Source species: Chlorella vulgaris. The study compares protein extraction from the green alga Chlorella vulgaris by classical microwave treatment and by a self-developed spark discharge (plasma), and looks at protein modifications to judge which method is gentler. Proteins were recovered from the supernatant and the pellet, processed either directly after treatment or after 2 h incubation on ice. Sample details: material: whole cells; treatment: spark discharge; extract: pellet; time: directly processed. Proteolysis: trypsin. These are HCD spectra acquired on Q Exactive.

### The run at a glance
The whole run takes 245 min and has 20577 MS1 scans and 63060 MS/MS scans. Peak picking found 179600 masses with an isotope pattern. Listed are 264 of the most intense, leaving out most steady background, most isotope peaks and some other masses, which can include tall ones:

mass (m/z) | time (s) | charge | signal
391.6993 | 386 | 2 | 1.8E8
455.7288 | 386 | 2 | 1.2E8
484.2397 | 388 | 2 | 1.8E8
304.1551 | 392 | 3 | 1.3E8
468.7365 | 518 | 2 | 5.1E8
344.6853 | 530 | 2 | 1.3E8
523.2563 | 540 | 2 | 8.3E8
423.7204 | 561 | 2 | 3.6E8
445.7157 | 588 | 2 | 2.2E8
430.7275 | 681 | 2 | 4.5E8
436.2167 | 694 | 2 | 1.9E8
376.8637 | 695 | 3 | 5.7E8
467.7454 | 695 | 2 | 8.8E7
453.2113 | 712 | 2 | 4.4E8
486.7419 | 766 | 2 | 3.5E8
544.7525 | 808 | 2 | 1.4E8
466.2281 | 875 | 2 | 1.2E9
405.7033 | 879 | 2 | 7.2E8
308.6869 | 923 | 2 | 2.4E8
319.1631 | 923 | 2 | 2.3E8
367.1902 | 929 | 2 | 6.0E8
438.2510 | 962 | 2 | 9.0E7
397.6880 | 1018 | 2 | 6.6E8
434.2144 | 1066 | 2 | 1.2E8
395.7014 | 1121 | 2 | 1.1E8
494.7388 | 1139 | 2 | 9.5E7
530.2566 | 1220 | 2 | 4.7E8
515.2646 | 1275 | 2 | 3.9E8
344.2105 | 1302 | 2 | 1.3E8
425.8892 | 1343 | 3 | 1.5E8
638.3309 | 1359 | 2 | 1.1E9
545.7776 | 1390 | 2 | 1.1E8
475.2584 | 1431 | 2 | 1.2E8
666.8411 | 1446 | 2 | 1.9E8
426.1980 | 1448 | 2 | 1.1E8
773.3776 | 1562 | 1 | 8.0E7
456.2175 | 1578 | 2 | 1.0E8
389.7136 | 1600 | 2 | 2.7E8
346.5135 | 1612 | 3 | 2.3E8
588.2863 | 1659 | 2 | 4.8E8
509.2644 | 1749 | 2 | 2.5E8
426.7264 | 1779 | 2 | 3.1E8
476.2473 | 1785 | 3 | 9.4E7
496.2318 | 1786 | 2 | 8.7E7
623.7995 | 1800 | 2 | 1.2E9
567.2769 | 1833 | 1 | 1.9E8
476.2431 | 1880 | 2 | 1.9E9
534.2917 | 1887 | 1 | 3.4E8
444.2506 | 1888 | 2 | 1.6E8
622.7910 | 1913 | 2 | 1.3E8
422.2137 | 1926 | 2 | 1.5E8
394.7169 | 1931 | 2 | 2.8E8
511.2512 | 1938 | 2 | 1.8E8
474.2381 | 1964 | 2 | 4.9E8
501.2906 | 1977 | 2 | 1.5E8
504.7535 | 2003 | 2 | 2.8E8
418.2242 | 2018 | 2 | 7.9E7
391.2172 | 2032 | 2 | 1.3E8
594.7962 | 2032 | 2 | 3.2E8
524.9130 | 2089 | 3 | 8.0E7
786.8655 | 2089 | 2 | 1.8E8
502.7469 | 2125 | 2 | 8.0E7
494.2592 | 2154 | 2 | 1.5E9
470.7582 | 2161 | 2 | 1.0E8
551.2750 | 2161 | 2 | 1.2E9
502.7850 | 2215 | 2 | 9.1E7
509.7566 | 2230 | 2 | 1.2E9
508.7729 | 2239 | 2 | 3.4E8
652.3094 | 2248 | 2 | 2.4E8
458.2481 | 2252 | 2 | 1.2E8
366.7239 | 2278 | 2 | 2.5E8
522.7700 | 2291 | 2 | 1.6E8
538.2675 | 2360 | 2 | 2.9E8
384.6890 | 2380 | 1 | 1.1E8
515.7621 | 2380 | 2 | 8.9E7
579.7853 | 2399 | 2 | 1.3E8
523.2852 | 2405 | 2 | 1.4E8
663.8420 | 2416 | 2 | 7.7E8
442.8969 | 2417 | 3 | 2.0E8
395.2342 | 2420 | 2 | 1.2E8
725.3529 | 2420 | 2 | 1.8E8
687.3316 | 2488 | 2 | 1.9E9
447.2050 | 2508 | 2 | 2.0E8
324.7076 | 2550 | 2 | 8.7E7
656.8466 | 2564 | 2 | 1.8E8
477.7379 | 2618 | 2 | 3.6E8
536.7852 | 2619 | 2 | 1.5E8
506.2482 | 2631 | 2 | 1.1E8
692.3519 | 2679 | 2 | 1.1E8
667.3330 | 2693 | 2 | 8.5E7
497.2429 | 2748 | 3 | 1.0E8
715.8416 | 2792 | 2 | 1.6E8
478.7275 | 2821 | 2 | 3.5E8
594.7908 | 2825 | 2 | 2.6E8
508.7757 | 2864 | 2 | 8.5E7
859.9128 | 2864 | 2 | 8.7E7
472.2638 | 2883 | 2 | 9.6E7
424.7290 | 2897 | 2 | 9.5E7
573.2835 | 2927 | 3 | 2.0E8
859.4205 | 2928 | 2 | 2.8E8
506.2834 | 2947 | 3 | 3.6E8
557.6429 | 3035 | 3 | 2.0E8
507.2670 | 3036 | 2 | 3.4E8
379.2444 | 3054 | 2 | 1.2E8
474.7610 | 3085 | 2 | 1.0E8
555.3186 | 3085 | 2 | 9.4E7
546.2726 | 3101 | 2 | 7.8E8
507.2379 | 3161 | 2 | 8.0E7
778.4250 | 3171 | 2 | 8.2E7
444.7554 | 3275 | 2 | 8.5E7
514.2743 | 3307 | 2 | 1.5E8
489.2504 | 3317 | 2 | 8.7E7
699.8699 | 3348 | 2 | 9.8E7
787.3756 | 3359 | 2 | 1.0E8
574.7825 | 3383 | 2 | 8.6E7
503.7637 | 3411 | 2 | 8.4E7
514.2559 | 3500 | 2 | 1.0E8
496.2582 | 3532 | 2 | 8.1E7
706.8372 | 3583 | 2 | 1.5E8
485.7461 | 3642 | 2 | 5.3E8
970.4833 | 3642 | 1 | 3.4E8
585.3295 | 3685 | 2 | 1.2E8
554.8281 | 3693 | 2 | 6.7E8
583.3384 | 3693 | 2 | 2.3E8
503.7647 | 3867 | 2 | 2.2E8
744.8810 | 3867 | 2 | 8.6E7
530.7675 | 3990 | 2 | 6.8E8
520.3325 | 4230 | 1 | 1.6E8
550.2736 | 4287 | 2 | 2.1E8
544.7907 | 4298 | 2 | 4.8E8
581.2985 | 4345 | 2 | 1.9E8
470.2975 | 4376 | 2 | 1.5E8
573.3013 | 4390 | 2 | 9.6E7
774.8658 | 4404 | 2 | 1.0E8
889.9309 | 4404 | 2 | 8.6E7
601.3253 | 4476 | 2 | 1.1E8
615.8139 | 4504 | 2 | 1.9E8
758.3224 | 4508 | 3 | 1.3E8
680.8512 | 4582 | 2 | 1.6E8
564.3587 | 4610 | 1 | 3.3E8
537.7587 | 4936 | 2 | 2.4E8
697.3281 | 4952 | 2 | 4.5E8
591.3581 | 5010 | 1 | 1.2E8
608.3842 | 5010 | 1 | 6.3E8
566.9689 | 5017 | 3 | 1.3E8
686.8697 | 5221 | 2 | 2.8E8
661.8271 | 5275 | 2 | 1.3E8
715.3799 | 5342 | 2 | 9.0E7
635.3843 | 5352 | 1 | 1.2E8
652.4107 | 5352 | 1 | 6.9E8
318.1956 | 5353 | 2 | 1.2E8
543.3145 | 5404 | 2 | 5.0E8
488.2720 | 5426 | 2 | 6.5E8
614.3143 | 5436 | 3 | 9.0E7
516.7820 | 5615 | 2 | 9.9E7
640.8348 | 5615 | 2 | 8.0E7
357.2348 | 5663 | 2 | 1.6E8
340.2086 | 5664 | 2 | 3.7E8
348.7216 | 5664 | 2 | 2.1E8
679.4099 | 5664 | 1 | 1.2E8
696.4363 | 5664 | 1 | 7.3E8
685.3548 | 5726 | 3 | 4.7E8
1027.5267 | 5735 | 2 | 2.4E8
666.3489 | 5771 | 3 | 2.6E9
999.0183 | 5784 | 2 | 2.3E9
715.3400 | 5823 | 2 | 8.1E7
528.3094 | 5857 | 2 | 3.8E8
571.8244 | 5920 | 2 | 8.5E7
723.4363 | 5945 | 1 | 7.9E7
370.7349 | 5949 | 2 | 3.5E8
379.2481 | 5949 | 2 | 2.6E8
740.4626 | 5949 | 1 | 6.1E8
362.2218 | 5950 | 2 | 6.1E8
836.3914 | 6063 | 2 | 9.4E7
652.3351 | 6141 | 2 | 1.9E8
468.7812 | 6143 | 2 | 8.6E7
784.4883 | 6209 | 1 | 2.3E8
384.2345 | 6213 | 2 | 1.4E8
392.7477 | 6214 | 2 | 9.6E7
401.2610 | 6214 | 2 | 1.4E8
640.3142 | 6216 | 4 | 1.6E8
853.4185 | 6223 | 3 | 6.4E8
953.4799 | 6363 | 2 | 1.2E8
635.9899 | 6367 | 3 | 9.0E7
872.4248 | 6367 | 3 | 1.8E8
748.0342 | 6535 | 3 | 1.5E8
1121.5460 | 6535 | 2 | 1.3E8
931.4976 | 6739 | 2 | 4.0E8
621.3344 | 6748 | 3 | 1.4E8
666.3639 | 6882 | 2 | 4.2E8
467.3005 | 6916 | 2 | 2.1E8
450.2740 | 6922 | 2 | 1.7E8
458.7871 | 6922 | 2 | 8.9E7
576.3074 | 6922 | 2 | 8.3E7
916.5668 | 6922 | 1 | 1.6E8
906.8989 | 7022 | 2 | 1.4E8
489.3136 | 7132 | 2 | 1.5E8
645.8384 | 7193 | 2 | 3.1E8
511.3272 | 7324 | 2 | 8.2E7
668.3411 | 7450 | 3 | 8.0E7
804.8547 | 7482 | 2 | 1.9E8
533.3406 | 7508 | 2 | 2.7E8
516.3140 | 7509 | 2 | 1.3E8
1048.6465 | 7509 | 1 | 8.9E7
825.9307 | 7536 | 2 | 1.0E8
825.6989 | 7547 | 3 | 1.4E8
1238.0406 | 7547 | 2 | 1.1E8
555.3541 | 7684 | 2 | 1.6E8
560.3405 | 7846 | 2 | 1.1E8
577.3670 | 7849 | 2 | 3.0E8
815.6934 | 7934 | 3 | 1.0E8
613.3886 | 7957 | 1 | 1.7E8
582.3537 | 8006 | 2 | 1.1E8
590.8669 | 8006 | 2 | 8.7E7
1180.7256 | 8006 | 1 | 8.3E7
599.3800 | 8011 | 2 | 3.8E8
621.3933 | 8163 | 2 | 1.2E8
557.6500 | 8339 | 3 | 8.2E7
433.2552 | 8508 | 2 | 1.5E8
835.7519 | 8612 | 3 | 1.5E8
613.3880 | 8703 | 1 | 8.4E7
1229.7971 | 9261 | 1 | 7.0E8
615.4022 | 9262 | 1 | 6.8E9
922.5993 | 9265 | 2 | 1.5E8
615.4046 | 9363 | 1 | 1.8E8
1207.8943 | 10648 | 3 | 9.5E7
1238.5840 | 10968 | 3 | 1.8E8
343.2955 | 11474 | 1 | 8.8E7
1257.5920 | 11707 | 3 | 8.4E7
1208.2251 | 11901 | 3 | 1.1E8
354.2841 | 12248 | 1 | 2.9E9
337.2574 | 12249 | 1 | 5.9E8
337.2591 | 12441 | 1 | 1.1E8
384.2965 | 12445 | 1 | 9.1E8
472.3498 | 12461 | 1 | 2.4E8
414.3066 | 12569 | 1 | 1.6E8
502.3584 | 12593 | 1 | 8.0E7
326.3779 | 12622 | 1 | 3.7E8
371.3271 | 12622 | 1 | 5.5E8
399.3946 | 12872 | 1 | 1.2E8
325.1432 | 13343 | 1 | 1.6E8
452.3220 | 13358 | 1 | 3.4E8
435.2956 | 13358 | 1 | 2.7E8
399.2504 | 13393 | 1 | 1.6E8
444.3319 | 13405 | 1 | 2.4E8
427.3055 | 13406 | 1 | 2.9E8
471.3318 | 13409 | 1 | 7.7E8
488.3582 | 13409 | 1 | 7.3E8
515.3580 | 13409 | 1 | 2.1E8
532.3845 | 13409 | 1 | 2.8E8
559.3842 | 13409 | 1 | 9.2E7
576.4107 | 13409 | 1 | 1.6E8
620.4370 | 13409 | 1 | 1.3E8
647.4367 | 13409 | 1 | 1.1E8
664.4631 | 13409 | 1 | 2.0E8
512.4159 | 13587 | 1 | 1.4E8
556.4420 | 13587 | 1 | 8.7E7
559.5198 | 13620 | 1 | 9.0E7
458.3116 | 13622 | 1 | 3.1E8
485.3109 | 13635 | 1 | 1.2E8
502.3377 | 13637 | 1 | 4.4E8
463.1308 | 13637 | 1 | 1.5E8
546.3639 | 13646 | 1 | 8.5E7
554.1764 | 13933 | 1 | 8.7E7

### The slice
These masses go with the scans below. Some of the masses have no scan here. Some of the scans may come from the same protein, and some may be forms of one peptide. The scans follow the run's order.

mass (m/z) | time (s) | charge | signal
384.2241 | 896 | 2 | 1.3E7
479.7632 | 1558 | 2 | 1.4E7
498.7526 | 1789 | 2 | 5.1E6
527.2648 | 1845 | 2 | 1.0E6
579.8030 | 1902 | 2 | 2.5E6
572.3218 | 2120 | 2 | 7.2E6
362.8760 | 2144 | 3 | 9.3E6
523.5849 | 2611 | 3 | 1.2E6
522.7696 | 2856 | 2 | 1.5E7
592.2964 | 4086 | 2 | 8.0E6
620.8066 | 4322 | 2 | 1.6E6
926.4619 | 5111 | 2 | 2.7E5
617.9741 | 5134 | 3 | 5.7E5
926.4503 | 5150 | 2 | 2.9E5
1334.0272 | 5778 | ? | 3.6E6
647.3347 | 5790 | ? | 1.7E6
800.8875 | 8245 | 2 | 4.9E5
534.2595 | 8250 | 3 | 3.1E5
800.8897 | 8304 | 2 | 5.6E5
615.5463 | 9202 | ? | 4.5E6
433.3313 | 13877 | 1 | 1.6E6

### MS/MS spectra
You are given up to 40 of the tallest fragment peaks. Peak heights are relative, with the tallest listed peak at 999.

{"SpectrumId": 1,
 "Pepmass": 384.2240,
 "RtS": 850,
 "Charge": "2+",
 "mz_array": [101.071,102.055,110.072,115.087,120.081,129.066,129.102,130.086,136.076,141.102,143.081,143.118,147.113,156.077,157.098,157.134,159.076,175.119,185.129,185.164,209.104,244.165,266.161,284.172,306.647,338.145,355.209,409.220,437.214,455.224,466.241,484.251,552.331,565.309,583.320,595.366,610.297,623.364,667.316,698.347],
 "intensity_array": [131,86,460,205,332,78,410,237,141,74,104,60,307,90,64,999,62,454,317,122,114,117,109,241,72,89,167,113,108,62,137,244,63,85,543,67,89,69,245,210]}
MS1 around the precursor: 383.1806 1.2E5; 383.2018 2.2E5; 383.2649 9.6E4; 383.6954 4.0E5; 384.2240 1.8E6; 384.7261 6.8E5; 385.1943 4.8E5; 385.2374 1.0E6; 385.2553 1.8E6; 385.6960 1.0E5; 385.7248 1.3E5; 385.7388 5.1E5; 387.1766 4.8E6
Candidate: ALVEAHK
Est. probability: 99%
Assigned peaks: a2 (157.134) | y5 (583.320) | immonium H (110.072) | y1-H2O (129.102) | b2 (185.129) | y1 (147.113) | y4 (484.251) | y2 (284.172) | y1-NH3 (130.086) | y3 (355.209) | y4-H2O (466.241) | AH internal (209.104) | y2-H2O (266.161) | VEAH internal (437.214) | EAH internal (338.145) | immonium E (102.055) | y5-H2O (565.309)

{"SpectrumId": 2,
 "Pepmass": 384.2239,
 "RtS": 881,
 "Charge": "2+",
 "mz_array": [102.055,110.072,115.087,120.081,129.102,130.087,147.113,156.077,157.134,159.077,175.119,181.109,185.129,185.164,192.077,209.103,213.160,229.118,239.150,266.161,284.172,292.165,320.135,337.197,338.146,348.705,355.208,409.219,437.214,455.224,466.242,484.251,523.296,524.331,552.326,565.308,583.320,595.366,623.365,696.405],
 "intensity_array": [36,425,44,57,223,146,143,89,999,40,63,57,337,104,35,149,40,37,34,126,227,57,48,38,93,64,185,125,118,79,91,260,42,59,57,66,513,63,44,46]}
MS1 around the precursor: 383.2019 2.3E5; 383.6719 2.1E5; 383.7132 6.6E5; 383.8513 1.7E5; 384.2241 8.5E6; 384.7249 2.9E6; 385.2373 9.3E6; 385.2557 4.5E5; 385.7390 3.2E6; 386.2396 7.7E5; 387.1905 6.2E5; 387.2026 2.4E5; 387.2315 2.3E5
The same precursor as scan 1. Shared peaks include scan 1's b2, y1, y2, y3, y4 and y5.
Candidate: ALVEAHK
Est. probability: 99%
Assigned peaks: a2 (157.134) | y5 (583.320) | immonium H (110.072) | b2 (185.129) | y4 (484.251) | y2 (284.172) | y1-H2O (129.102) | y3 (355.208) | AH internal (209.103) | y1-NH3 (130.087) | y1 (147.113) | y2-H2O (266.161) | VEAH internal (437.214) | LV-CO internal (185.164) | EAH internal (338.146) | y4-H2O (466.242) | y5-H2O (565.308) | y6++ (348.705) | AH-CO internal (181.109) | y5++ (292.165) | EAH-H2O internal (320.135) | y6 (696.405) | LV internal (213.160) | y3-H2O (337.197) | VE internal (229.118) | immonium E (102.055)

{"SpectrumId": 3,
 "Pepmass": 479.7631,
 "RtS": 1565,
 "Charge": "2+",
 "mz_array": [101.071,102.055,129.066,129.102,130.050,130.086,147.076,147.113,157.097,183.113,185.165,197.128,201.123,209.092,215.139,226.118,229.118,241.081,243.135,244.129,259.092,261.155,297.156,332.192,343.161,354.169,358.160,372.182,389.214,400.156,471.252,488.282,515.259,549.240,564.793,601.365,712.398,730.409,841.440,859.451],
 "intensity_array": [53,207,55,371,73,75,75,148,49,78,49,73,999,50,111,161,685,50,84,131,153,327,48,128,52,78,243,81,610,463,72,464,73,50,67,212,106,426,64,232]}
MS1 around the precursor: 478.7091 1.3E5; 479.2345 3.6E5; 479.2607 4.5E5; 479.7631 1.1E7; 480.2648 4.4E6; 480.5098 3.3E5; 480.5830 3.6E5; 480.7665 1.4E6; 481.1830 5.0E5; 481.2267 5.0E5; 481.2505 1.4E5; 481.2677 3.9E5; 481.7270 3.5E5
Candidate: VEEIVGANK
Est. probability: 99%
Assigned peaks: a2 (201.123) | b2 (229.118) | y4 (389.214) | y5 (488.282) | y7 (730.409) | y1-H2O (129.102) | y2 (261.155) | b3 (358.160) | y8 (859.451) | y6 (601.365) | immonium E (102.055) | EE internal (259.092) | y1 (147.113) | y2-NH3 (244.129) | y3 (332.192) | EI-CO internal (215.139) | y7-H2O (712.398) | EI internal (243.135) | y1-NH3 (130.086) | y8-H2O (841.440) | GA internal (129.066) | GA-CO internal (101.071) | EE-H2O internal (241.081) | VG internal (157.097)

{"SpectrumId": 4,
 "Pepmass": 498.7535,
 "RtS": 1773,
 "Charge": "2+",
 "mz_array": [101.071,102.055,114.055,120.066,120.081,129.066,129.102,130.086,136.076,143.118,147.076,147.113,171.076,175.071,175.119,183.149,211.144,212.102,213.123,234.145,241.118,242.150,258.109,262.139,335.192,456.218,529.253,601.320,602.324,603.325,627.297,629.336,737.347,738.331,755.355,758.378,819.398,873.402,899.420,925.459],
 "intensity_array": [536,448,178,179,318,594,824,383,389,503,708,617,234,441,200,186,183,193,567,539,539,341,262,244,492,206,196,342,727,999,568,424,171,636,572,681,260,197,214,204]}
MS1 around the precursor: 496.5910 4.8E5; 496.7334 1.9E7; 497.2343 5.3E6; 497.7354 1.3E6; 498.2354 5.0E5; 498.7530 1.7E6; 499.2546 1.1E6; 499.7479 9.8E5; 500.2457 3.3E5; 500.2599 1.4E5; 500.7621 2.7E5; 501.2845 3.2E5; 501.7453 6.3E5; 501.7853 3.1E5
Candidate: AGLQEYTSK
Est. probability: 99%
Assigned peaks: y1-H2O (129.102) | y6-NH3 (738.331) | y1 (147.113) | b2 (129.066) | y6 (755.355) | y5 (627.297) | y4-NH3++ (241.118) | y2 (234.145) | a2 (101.071) | y3 (335.192) | immonium E (102.055) | immonium Y (136.076) | y1-NH3 (130.086) | b3 (242.150) | y8 (925.459) | y6-H2O (737.347)

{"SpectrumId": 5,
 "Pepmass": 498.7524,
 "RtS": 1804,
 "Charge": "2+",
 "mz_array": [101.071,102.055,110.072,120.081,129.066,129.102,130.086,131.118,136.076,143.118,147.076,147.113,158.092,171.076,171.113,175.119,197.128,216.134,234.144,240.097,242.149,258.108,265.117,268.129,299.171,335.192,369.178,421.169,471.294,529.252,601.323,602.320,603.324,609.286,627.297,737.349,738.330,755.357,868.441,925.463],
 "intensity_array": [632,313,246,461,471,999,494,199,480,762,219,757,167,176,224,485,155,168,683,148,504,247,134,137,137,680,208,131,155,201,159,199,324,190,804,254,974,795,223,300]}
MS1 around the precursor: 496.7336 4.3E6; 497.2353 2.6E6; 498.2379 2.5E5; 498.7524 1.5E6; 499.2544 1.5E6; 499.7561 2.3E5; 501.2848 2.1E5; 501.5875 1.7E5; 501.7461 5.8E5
The same precursor as scan 4. The peaks in common include that scan's b2, b3, y1, y2, y3, y5, y6 and y8.
Candidate: AGLQEYTSK
Est. probability: 99%
Assigned peaks: y1-H2O (129.102) | y6-NH3 (738.330) | y5 (627.297) | y6 (755.357) | GL-CO internal (143.118) | y1 (147.113) | y2 (234.144) | y3 (335.192) | a2 (101.071) | b3 (242.149) | y1-NH3 (130.086) | immonium Y (136.076) | b2 (129.066) | immonium E (102.055) | y8 (925.463) | y6-H2O (737.349) | QE internal (258.108) | GL internal (171.113) | y7 (868.441) | y6-H2O++ (369.178) | y5-H2O (609.286) | y2-H2O (216.134) | QE-H2O internal (240.097) | GLQ internal (299.171) | YT internal (265.117) | QEY internal (421.169)

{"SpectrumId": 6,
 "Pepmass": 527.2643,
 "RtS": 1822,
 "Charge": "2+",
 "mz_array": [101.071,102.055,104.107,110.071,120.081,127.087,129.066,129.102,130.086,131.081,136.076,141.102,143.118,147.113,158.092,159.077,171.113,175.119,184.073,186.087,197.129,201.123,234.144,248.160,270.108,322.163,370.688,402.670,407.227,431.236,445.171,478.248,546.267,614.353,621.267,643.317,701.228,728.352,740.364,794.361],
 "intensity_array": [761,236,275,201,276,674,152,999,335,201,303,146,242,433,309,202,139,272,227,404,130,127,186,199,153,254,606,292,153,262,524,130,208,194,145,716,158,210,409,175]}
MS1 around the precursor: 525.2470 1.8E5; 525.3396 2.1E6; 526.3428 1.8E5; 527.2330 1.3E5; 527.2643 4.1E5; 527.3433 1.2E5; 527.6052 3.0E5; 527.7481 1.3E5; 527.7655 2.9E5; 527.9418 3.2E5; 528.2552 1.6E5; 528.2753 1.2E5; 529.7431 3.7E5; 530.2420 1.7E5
Compared with scan 4, this peptide measures about 57.02 Da heavier. Shared peaks include scan 4's y1 and y2. Moved by the same mass: that scan's b2 to 186.087.
Candidate: (cam)-AGLQEYTSK
Est. probability: 65%
Other possibilities: AGLQE(cam)YTSK, probability 10%
Assigned peaks, taking the likeliest candidate: y1-H2O (129.102) | a1 (101.071) | y1 (147.113) | b2 (186.087) | y1-NH3 (130.086) | a2 (158.092) | immonium Y (136.076) | immonium E (102.055) | y2 (234.144) | b1 (129.066)

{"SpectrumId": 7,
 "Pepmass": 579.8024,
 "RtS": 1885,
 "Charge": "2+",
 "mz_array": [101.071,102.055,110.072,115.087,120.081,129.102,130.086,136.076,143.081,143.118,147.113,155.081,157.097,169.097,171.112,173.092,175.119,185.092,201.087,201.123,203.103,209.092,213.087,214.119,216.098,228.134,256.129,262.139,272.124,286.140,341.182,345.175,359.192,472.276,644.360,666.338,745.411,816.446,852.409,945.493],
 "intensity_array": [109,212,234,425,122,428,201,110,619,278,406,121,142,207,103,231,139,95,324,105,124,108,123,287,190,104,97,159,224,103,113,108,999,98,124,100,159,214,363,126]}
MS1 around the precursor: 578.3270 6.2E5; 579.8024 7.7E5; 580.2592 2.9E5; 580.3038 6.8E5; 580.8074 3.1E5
Candidate: AAAEATTAIPDK
Est. probability: 99%
Assigned peaks: y3 (359.192) | b2 (143.081) | y1-H2O (129.102) | a2 (115.087) | y1 (147.113) | AE internal (201.087) | b3 (214.119) | AT internal (173.092) | AAE internal (272.124) | y8 (816.446) | immonium E (102.055) | y1-NH3 (130.086) | y7 (745.411) | y2 (262.139) | y9 (945.493) | TT internal (203.103) | y6 (644.360) | PD internal (213.087) | AT-H2O internal (155.081) | y3-H2O (341.182) | ATTA internal (345.175) | y4 (472.276) | PD-CO internal (185.092)

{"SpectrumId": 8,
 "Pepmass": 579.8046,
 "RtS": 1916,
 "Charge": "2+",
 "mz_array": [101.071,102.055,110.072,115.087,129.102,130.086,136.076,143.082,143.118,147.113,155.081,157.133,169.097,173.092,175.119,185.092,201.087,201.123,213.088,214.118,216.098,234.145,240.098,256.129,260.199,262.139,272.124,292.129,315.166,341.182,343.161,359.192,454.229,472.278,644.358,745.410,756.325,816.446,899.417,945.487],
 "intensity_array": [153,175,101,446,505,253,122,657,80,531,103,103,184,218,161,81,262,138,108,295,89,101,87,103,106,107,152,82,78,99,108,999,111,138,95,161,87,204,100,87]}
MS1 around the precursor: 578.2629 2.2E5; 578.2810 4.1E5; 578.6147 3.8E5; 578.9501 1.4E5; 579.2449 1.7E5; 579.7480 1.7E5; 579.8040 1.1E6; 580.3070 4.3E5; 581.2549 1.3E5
Same precursor as scan 7. The peaks in common include scan 7's y1, y2, y3, y4, y6, y7, y8 and y9.
Candidate: AAAEATTAIPDK
Est. probability: 99%
Assigned peaks: y3 (359.192) | b2 (143.082) | y1 (147.113) | y1-H2O (129.102) | a2 (115.087) | b3 (214.118) | AE internal (201.087) | y1-NH3 (130.086) | AT internal (173.092) | y8 (816.446) | immonium E (102.055) | y7 (745.410) | AAE internal (272.124) | y4 (472.278) | b4 (343.161) | PD internal (213.088) | y2 (262.139) | AT-H2O internal (155.081) | y3-H2O (341.182) | y6 (644.358) | y9 (945.487) | PD-CO internal (185.092) | a4 (315.166)

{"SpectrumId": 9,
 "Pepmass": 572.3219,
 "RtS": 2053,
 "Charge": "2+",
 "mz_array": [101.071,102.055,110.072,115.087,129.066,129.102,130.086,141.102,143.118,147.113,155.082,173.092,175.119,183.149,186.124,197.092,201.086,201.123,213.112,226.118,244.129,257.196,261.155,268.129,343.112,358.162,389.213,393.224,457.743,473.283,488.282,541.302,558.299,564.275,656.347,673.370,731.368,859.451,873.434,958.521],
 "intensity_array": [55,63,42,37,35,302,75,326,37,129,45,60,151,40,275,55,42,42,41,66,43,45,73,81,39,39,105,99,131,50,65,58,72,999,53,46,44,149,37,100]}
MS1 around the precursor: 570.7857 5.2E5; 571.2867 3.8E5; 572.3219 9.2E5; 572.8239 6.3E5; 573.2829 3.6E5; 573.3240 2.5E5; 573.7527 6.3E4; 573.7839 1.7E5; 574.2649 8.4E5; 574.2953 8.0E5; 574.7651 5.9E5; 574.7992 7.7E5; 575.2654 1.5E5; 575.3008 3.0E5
Relative to scan 3, the neutral mass is about 185.12 Da heavier. Shared peaks include that scan's y1, y2, y4, y5 and y8.
Candidate: (cam)-KVEEIVGANK
Est. probability: 85%
Other possibilities: K(cam)VEEIVGANK, probability 5%
Assigned peaks, taking the likeliest candidate: y1-H2O (129.102) | b1 (186.124) | y8 (859.451) | y1 (147.113) | y4 (389.213) | y9 (958.521) | y1-NH3 (130.086) | y2 (261.155) | y5 (488.282) | immonium E (102.055) | a2 (257.196) | y2-NH3 (244.129) | VEE internal (358.162)

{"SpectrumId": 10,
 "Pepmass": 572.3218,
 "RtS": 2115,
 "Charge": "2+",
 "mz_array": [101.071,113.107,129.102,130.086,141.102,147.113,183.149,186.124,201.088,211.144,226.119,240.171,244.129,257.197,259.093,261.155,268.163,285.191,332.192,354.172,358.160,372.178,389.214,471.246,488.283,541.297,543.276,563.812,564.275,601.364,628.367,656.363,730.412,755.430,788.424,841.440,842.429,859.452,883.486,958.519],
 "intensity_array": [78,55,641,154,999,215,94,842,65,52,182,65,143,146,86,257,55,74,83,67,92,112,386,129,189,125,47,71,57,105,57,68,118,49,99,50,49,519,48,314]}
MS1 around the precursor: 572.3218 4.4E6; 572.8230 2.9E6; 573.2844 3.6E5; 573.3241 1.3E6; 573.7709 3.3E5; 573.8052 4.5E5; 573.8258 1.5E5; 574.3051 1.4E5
Same precursor as scan 9. Shared peaks include that scan's b1, y1, y2, y4, y5, y8 and y9.
Candidate: (cam)-KVEEIVGANK
Est. probability: 85%
Assigned peaks: b1 (186.124) | y1-H2O (129.102) | y8 (859.452) | y4 (389.214) | y9 (958.519) | y2 (261.155) | y1 (147.113) | y5 (488.283) | y1-NH3 (130.086) | a2 (257.197) | y2-NH3 (244.129) | y9-NH3++ (471.246) | y7 (730.412) | EEI internal (372.178) | y6 (601.364) | VEE internal (358.160) | EE internal (259.093) | y3 (332.192) | b2 (285.191) | p-NH3++ (563.812) | b5 (656.363) | a5 (628.367) | b2-NH3 (268.163) | y8-H2O (841.440) | b6 (755.430) | y8-NH3 (842.429) | b8 (883.486) | b4 (543.276)

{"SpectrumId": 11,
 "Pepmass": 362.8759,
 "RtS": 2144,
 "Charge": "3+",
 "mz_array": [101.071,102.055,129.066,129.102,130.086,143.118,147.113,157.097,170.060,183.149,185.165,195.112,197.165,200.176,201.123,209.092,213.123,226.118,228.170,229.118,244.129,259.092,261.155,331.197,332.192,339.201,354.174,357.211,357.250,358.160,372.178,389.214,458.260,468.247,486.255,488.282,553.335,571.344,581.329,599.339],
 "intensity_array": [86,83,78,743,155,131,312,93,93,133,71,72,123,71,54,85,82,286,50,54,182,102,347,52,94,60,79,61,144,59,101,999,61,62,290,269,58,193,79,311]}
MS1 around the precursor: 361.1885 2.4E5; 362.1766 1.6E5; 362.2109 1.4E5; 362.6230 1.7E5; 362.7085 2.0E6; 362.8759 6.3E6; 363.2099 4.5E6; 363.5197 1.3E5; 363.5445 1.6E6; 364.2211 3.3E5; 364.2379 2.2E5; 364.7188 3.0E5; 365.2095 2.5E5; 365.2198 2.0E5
Relative to scan 10, this peptide measures about 57.02 Da lighter. Shared peaks include scan 10's y1, y2, y3, y4 and y5. Shifted by that mass: that scan's b2 to 228.170, b4 to 486.255, b5 to 599.339.
Candidate: KVEEIVGANK
Est. probability: 99%
Assigned peaks: y4 (389.214) | y1-H2O (129.102) | y2 (261.155) | y1 (147.113) | b5 (599.339) | b4 (486.255) | y5 (488.282) | a5 (571.344) | y2-NH3 (244.129) | y1-NH3 (130.086) | EE internal (259.092) | EEI internal (372.178) | y3 (332.192) | VG internal (157.097) | GA-CO internal (101.071) | immonium E (102.055) | b5-H2O (581.329) | GA internal (129.066) | y4++ (195.112) | a2 (200.176) | b4-H2O (468.247) | b3 (357.211) | a4 (458.260) | b3-H2O (339.201) | VEE internal (358.160) | VE-CO internal (201.123) | VE internal (229.118) | b2 (228.170)

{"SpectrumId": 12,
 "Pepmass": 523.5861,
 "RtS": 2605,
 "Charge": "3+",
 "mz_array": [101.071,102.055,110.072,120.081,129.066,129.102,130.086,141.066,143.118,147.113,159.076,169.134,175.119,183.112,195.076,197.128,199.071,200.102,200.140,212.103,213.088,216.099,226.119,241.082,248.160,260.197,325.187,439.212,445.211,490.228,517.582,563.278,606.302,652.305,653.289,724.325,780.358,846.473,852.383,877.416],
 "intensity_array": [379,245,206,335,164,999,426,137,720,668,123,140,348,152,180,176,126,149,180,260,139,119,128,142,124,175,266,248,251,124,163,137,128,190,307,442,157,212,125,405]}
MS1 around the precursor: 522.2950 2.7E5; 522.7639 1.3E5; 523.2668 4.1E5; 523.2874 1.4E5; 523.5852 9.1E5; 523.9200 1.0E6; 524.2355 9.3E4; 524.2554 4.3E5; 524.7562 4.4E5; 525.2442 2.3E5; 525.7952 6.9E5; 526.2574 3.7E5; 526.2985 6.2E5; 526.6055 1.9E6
Candidate: QETSEQSKEDFLK
Est. probability: 60%
Assigned peaks: y1-H2O (129.102) | y1 (147.113) | y1-NH3 (130.086) | a1 (101.071) | immonium F (120.081) | immonium E (102.055) | y2 (260.197) | p-H2O+++ (517.582) | b2-NH3 (241.082)

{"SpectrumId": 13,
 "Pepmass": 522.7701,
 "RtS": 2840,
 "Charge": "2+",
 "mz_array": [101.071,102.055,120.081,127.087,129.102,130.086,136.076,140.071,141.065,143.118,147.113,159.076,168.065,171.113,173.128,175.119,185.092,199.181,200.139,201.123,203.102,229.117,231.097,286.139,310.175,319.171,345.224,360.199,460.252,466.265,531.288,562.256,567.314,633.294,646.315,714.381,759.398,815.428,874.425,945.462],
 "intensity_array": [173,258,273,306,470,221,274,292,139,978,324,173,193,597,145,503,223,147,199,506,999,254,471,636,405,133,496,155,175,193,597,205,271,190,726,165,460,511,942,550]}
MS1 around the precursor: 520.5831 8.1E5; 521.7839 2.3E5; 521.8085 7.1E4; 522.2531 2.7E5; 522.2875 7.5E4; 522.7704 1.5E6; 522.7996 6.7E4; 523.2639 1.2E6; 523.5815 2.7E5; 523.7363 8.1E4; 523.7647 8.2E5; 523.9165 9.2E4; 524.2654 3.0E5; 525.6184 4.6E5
Candidate: VADLDADAVR
Est. probability: 95%
Assigned peaks: a2 (143.118) | y8 (874.425) | y6 (646.315) | b3 (286.139) | b2 (171.113) | y5 (531.288) | y9 (945.462) | DL-CO internal (201.123) | y1 (175.119) | y3 (345.224) | y7 (759.398) | DL internal (229.117) | y4 (460.252)
Further peaks fit a co-eluting peptide: TETFTGVYK (2+), giving y1 (147.113) | b2 (231.097) | y2 (310.175) | y4 (466.265) | y5 (567.314) | y6 (714.381) | y7 (815.428)

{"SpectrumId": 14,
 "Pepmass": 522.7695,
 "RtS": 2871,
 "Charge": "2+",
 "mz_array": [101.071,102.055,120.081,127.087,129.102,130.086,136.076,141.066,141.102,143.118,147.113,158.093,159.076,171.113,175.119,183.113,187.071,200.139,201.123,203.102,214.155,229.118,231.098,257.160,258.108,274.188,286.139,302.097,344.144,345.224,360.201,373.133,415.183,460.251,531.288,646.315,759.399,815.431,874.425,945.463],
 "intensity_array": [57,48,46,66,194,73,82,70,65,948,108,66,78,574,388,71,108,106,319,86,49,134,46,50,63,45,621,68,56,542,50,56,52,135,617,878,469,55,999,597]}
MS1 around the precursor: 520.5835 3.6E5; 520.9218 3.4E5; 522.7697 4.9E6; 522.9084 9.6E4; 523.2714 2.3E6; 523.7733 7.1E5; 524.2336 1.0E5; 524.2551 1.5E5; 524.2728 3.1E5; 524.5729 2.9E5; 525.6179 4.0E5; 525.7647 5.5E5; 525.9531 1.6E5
The same precursor as scan 13. The peaks in common include scan 13's y1, y3, y4, y5, y6, y7, y8 and y9.
Candidate: VADLDADAVR
Est. probability: 95%
Assigned peaks: y8 (874.425) | a2 (143.118) | y6 (646.315) | b3 (286.139) | y5 (531.288) | y9 (945.463) | b2 (171.113) | y3 (345.224) | y7 (759.399) | y1 (175.119) | DL-CO internal (201.123) | y4 (460.251) | DL internal (229.118) | AD internal (187.071) | AD-CO internal (159.076) | DAD internal (302.097) | y1-NH3 (158.093) | ADA internal (258.108) | DADA internal (373.133) | DLD internal (344.144) | ADLD internal (415.183) | y2-NH3 (257.160) | y2 (274.188)

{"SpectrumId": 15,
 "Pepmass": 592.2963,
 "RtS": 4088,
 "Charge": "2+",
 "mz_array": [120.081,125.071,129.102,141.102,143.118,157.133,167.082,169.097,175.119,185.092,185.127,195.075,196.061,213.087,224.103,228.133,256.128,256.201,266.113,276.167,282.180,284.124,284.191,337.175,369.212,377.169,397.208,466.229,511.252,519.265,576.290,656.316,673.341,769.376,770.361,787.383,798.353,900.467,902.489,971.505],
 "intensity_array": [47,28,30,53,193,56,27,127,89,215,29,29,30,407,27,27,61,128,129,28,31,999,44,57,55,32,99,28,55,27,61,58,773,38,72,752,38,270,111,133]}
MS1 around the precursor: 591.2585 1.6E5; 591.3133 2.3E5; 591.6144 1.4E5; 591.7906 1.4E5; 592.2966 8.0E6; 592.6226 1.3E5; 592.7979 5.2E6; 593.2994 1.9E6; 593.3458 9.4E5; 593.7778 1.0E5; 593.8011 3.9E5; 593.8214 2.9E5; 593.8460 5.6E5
Candidate: DPAINPGGWTR
Est. probability: 99%
Assigned peaks: b3 (284.124) | y6 (673.341) | y7 (787.383) | b2 (213.087) | y8 (900.467) | a2 (185.092) | y9 (971.505) | b3-H2O (266.113) | PA internal (169.097) | b4 (397.208) | y1 (175.119) | y7-NH3 (770.361) | y5 (576.290) | a3 (256.128) | y6-NH3 (656.316) | y6++ (337.175) | AI-CO internal (157.133) | b5 (511.252) | a4 (369.212) | PA-CO internal (141.102) | y7-H2O (769.376) | PAI internal (282.180) | b2-H2O (195.075) | AI internal (185.127) | y2 (276.167) | IN internal (228.133) | y4 (519.265)

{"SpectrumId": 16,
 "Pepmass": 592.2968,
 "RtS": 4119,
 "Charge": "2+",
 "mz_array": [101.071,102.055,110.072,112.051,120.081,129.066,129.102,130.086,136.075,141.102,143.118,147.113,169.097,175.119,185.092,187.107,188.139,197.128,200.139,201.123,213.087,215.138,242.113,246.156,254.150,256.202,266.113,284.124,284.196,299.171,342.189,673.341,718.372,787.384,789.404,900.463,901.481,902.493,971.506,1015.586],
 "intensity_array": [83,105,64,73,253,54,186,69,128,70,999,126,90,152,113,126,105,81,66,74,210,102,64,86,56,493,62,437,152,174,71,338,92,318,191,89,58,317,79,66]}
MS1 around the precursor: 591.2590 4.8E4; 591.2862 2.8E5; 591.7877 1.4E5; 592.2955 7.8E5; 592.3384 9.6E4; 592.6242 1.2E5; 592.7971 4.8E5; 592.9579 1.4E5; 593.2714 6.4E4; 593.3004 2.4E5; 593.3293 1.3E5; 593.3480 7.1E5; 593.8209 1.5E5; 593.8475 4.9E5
Same precursor as scan 15. The peaks in common include that scan's b2, b3, y1, y6, y7, y8 and y9.
Candidate: DPAINPGGWTR
Est. probability: 99%
Assigned peaks: b3 (284.124) | y6 (673.341) | y7 (787.384) | b2 (213.087) | AIN internal (299.171) | y1 (175.119) | a2 (185.092) | y8 (900.463) | y9 (971.506) | b3-H2O (266.113)

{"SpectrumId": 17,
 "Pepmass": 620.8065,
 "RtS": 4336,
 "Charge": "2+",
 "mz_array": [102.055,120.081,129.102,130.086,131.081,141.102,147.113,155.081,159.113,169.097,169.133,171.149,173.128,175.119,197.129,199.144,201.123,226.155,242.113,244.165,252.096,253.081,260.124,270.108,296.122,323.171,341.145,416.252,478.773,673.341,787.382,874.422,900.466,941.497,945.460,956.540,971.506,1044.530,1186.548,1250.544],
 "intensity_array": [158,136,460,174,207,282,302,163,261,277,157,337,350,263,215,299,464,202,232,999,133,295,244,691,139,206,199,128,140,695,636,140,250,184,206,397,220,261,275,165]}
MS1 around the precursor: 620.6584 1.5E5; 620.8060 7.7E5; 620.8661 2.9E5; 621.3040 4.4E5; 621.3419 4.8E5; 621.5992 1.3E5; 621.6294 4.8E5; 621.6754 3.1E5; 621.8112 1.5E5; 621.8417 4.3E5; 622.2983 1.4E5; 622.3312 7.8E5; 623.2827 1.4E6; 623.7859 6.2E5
Candidate: D(cam)PAINPGGWTR
Est. probability: 40%
Other possibilities: (cam)-DPAINPGGWTR, probability 20%
Assigned peaks, taking the likeliest candidate: y6 (673.341) | b2 (270.108) | y7 (787.382) | y1 (175.119) | y8 (900.466) | a2 (242.113) | y9 (971.506) | b3 (341.145) | b2-H2O (252.096)

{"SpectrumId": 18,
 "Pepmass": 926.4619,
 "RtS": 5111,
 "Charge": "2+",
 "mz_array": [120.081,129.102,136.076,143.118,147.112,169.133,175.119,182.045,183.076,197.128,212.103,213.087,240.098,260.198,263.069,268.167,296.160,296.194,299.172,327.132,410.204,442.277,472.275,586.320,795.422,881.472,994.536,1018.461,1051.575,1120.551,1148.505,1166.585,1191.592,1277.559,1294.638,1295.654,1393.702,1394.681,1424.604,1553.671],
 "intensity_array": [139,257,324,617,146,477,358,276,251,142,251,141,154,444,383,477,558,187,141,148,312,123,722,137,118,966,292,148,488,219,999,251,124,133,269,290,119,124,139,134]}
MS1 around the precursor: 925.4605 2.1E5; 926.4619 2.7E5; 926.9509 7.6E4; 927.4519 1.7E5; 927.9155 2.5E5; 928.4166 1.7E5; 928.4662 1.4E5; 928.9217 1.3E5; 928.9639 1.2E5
Candidate: DM(ox)PVVQDGPPPGGFPAVR
Est. probability: 90%
Assigned peaks: y11 (1051.575) | PAV internal (268.167) | b2 (263.069) | y1 (175.119) | y10 (994.536) | y13 (1294.638) | y12 (1166.585) | PGG internal (212.103) | PVV internal (296.194) | immonium F (120.081) | y4 (442.277) | y14 (1393.702) | y16++ (795.422)

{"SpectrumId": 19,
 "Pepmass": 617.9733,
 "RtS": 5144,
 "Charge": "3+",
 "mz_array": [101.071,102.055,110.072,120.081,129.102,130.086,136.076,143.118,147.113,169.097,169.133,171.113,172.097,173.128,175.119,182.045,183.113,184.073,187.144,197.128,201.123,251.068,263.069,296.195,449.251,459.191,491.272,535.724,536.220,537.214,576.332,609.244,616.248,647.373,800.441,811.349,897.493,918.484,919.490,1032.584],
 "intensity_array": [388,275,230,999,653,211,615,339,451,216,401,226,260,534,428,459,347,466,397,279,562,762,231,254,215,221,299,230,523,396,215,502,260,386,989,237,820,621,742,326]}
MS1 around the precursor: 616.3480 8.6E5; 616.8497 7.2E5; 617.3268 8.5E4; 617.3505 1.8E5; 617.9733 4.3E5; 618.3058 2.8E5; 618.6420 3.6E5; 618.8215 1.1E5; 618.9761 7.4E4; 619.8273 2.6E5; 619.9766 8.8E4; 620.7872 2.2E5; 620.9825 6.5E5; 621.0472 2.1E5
Candidate: DM(ox)PVVQDGPPPGGFPAVR
Est. probability: 90%
Assigned peaks: immonium F (120.081) | y8 (800.441) | y9 (897.493) | y1 (175.119) | immonium Q (101.071) | PVV internal (296.195) | b2 (263.069) | b4 (459.191) | y9++ (449.251)

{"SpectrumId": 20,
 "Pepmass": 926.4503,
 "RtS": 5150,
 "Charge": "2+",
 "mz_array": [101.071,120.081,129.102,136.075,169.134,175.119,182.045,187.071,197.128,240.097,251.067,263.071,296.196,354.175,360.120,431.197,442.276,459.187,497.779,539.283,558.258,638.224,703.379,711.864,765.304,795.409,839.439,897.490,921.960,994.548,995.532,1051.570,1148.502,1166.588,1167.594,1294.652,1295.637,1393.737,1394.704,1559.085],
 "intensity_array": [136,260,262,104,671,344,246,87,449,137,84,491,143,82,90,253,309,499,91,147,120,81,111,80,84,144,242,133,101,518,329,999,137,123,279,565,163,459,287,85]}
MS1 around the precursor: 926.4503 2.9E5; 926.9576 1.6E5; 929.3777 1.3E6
The same neutral mass as scan 19, at another charge and at about the same time. Shared peaks include that scan's b2, b4, y1 and y9.
Candidate: DM(ox)PVVQDGPPPGGFPAVR
Est. probability: 90%
Assigned peaks: y11 (1051.570) | PV-CO internal (169.134) | y13 (1294.652) | y10 (994.548) | b4 (459.187) | b2 (263.071) | y14 (1393.737) | PV internal (197.128) | y1 (175.119) | y4 (442.276) | immonium F (120.081) | a4 (431.197) | PVVQD internal (539.283) | y16++ (795.409) | PVV internal (296.196) | immonium Q (101.071) | y9 (897.490) | y12 (1166.588) | b5 (558.258) | y7 (703.379) | y10++ (497.779) | b3 (360.120)

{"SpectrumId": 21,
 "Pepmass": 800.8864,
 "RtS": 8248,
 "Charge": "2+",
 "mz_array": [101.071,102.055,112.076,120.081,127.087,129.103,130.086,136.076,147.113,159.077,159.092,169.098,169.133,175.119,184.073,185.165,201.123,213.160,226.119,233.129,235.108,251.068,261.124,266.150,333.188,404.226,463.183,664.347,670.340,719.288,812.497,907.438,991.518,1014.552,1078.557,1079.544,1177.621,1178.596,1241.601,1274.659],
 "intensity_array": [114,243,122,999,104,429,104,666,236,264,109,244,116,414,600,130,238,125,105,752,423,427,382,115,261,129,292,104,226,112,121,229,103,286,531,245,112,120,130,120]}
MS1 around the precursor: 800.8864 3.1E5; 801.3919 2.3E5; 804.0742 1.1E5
Candidate: DFPYSDLVM(ox)LASAR
Est. probability: 90%
Assigned peaks: immonium F (120.081) | immonium Y (136.076) | y10 (1078.557) | a2 (235.108) | y1 (175.119) | PYSD internal (463.183) | y10-CH4SO (1014.552) | y3 (333.188) | y11 (1241.601) | y4 (404.226) | y8-CH4SO (812.497) | y11-CH4SO (1177.621) | y6 (664.347) | y9 (991.518)

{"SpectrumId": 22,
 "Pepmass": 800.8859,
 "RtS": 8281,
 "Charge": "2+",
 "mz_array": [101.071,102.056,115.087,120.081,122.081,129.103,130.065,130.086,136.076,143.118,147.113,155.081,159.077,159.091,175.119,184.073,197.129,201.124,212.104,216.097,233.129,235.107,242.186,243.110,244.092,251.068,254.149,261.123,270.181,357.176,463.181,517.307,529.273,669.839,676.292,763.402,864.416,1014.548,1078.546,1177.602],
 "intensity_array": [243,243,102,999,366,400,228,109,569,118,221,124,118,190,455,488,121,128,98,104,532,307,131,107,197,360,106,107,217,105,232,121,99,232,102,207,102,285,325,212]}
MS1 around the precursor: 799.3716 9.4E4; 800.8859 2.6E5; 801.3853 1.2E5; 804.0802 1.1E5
Candidate: DFPYSDLVM(ox)LASAR
Est. probability: 65%
Assigned peaks: immonium F (120.081) | immonium Y (136.076) | y1 (175.119) | y10 (1078.546) | a2 (235.107) | y10-CH4SO (1014.548) | y12++ (669.839) | PYSD internal (463.181) | y7 (763.402) | y5 (517.307)

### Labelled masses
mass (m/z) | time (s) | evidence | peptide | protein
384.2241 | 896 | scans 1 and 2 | ALVEAHK | Thioredoxin (A0A9D4THJ6)
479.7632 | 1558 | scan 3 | VEEIVGANK | Thioredoxin (A0A9D4THJ6)
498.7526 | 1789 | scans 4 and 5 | AGLQEYTSK | ATP synthase F1 complex delta/epsilon subunit N-terminal domain-containing protein (A0A9D4TN12)
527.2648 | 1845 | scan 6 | (cam)-AGLQEYTSK (uncertain) | ATP synthase F1 complex delta/epsilon subunit N-terminal domain-containing protein (A0A9D4TN12), if the peptide is right
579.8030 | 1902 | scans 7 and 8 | AAAEATTAIPDK | ATP synthase F1 complex delta/epsilon subunit N-terminal domain-containing protein (A0A9D4TN12)
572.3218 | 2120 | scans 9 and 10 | (cam)-KVEEIVGANK | Thioredoxin (A0A9D4THJ6)
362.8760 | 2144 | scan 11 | KVEEIVGANK | Thioredoxin (A0A9D4THJ6)
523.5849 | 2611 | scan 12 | QETSEQSKEDFLK (uncertain) | ATP synthase F1 complex delta/epsilon subunit N-terminal domain-containing protein (A0A9D4TN12), if the peptide is right
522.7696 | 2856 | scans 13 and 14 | VADLDADAVR | ATP synthase F1 complex delta/epsilon subunit N-terminal domain-containing protein (A0A9D4TN12)
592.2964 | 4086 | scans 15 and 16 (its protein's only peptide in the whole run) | DPAINPGGWTR | Uncharacterized protein (A0A9D4TTV4) (rests on one peptide)
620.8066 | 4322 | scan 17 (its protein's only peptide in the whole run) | D(cam)PAINPGGWTR (only a guess) | Uncharacterized protein (A0A9D4TTV4), if the peptide is right (rests on one peptide)
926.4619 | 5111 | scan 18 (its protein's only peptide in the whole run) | DM(ox)PVVQDGPPPGGFPAVR | NADH dehydrogenase [ubiquinone] 1 alpha subcomplex subunit 13 (A0A9D4TM68) (rests on one peptide)
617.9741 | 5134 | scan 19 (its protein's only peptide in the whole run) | DM(ox)PVVQDGPPPGGFPAVR | NADH dehydrogenase [ubiquinone] 1 alpha subcomplex subunit 13 (A0A9D4TM68) (rests on one peptide)
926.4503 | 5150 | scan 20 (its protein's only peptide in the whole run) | DM(ox)PVVQDGPPPGGFPAVR | NADH dehydrogenase [ubiquinone] 1 alpha subcomplex subunit 13 (A0A9D4TM68) (rests on one peptide)
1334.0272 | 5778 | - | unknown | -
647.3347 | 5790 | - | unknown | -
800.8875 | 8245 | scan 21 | DFPYSDLVM(ox)LASAR | aspartate-semialdehyde dehydrogenase (A0A9D4TKY1)
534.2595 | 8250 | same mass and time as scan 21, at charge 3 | DFPYSDLVM(ox)LASAR | aspartate-semialdehyde dehydrogenase (A0A9D4TKY1)
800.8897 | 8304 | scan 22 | DFPYSDLVM(ox)LASAR (uncertain) | aspartate-semialdehyde dehydrogenase (A0A9D4TKY1), if the peptide is right
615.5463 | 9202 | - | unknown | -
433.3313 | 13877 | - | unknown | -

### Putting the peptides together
- Scans 1, 2, 3, 9, 10 and 11: 3 peptides of Thioredoxin (D9Q98_007762, A0A9D4THJ6). These scans cover residues 87-96 and 101-107 of its 115 residues.
- Scans 4, 5, 7, 8, 13 and 14: 3 peptides of ATP synthase F1 complex delta/epsilon subunit N-terminal domain-containing protein (D9Q98_005613, A0A9D4TN12). These scans cover residues 61-72 and 158-176 of its 208 residues. Scans 6 and 12 may belong here too.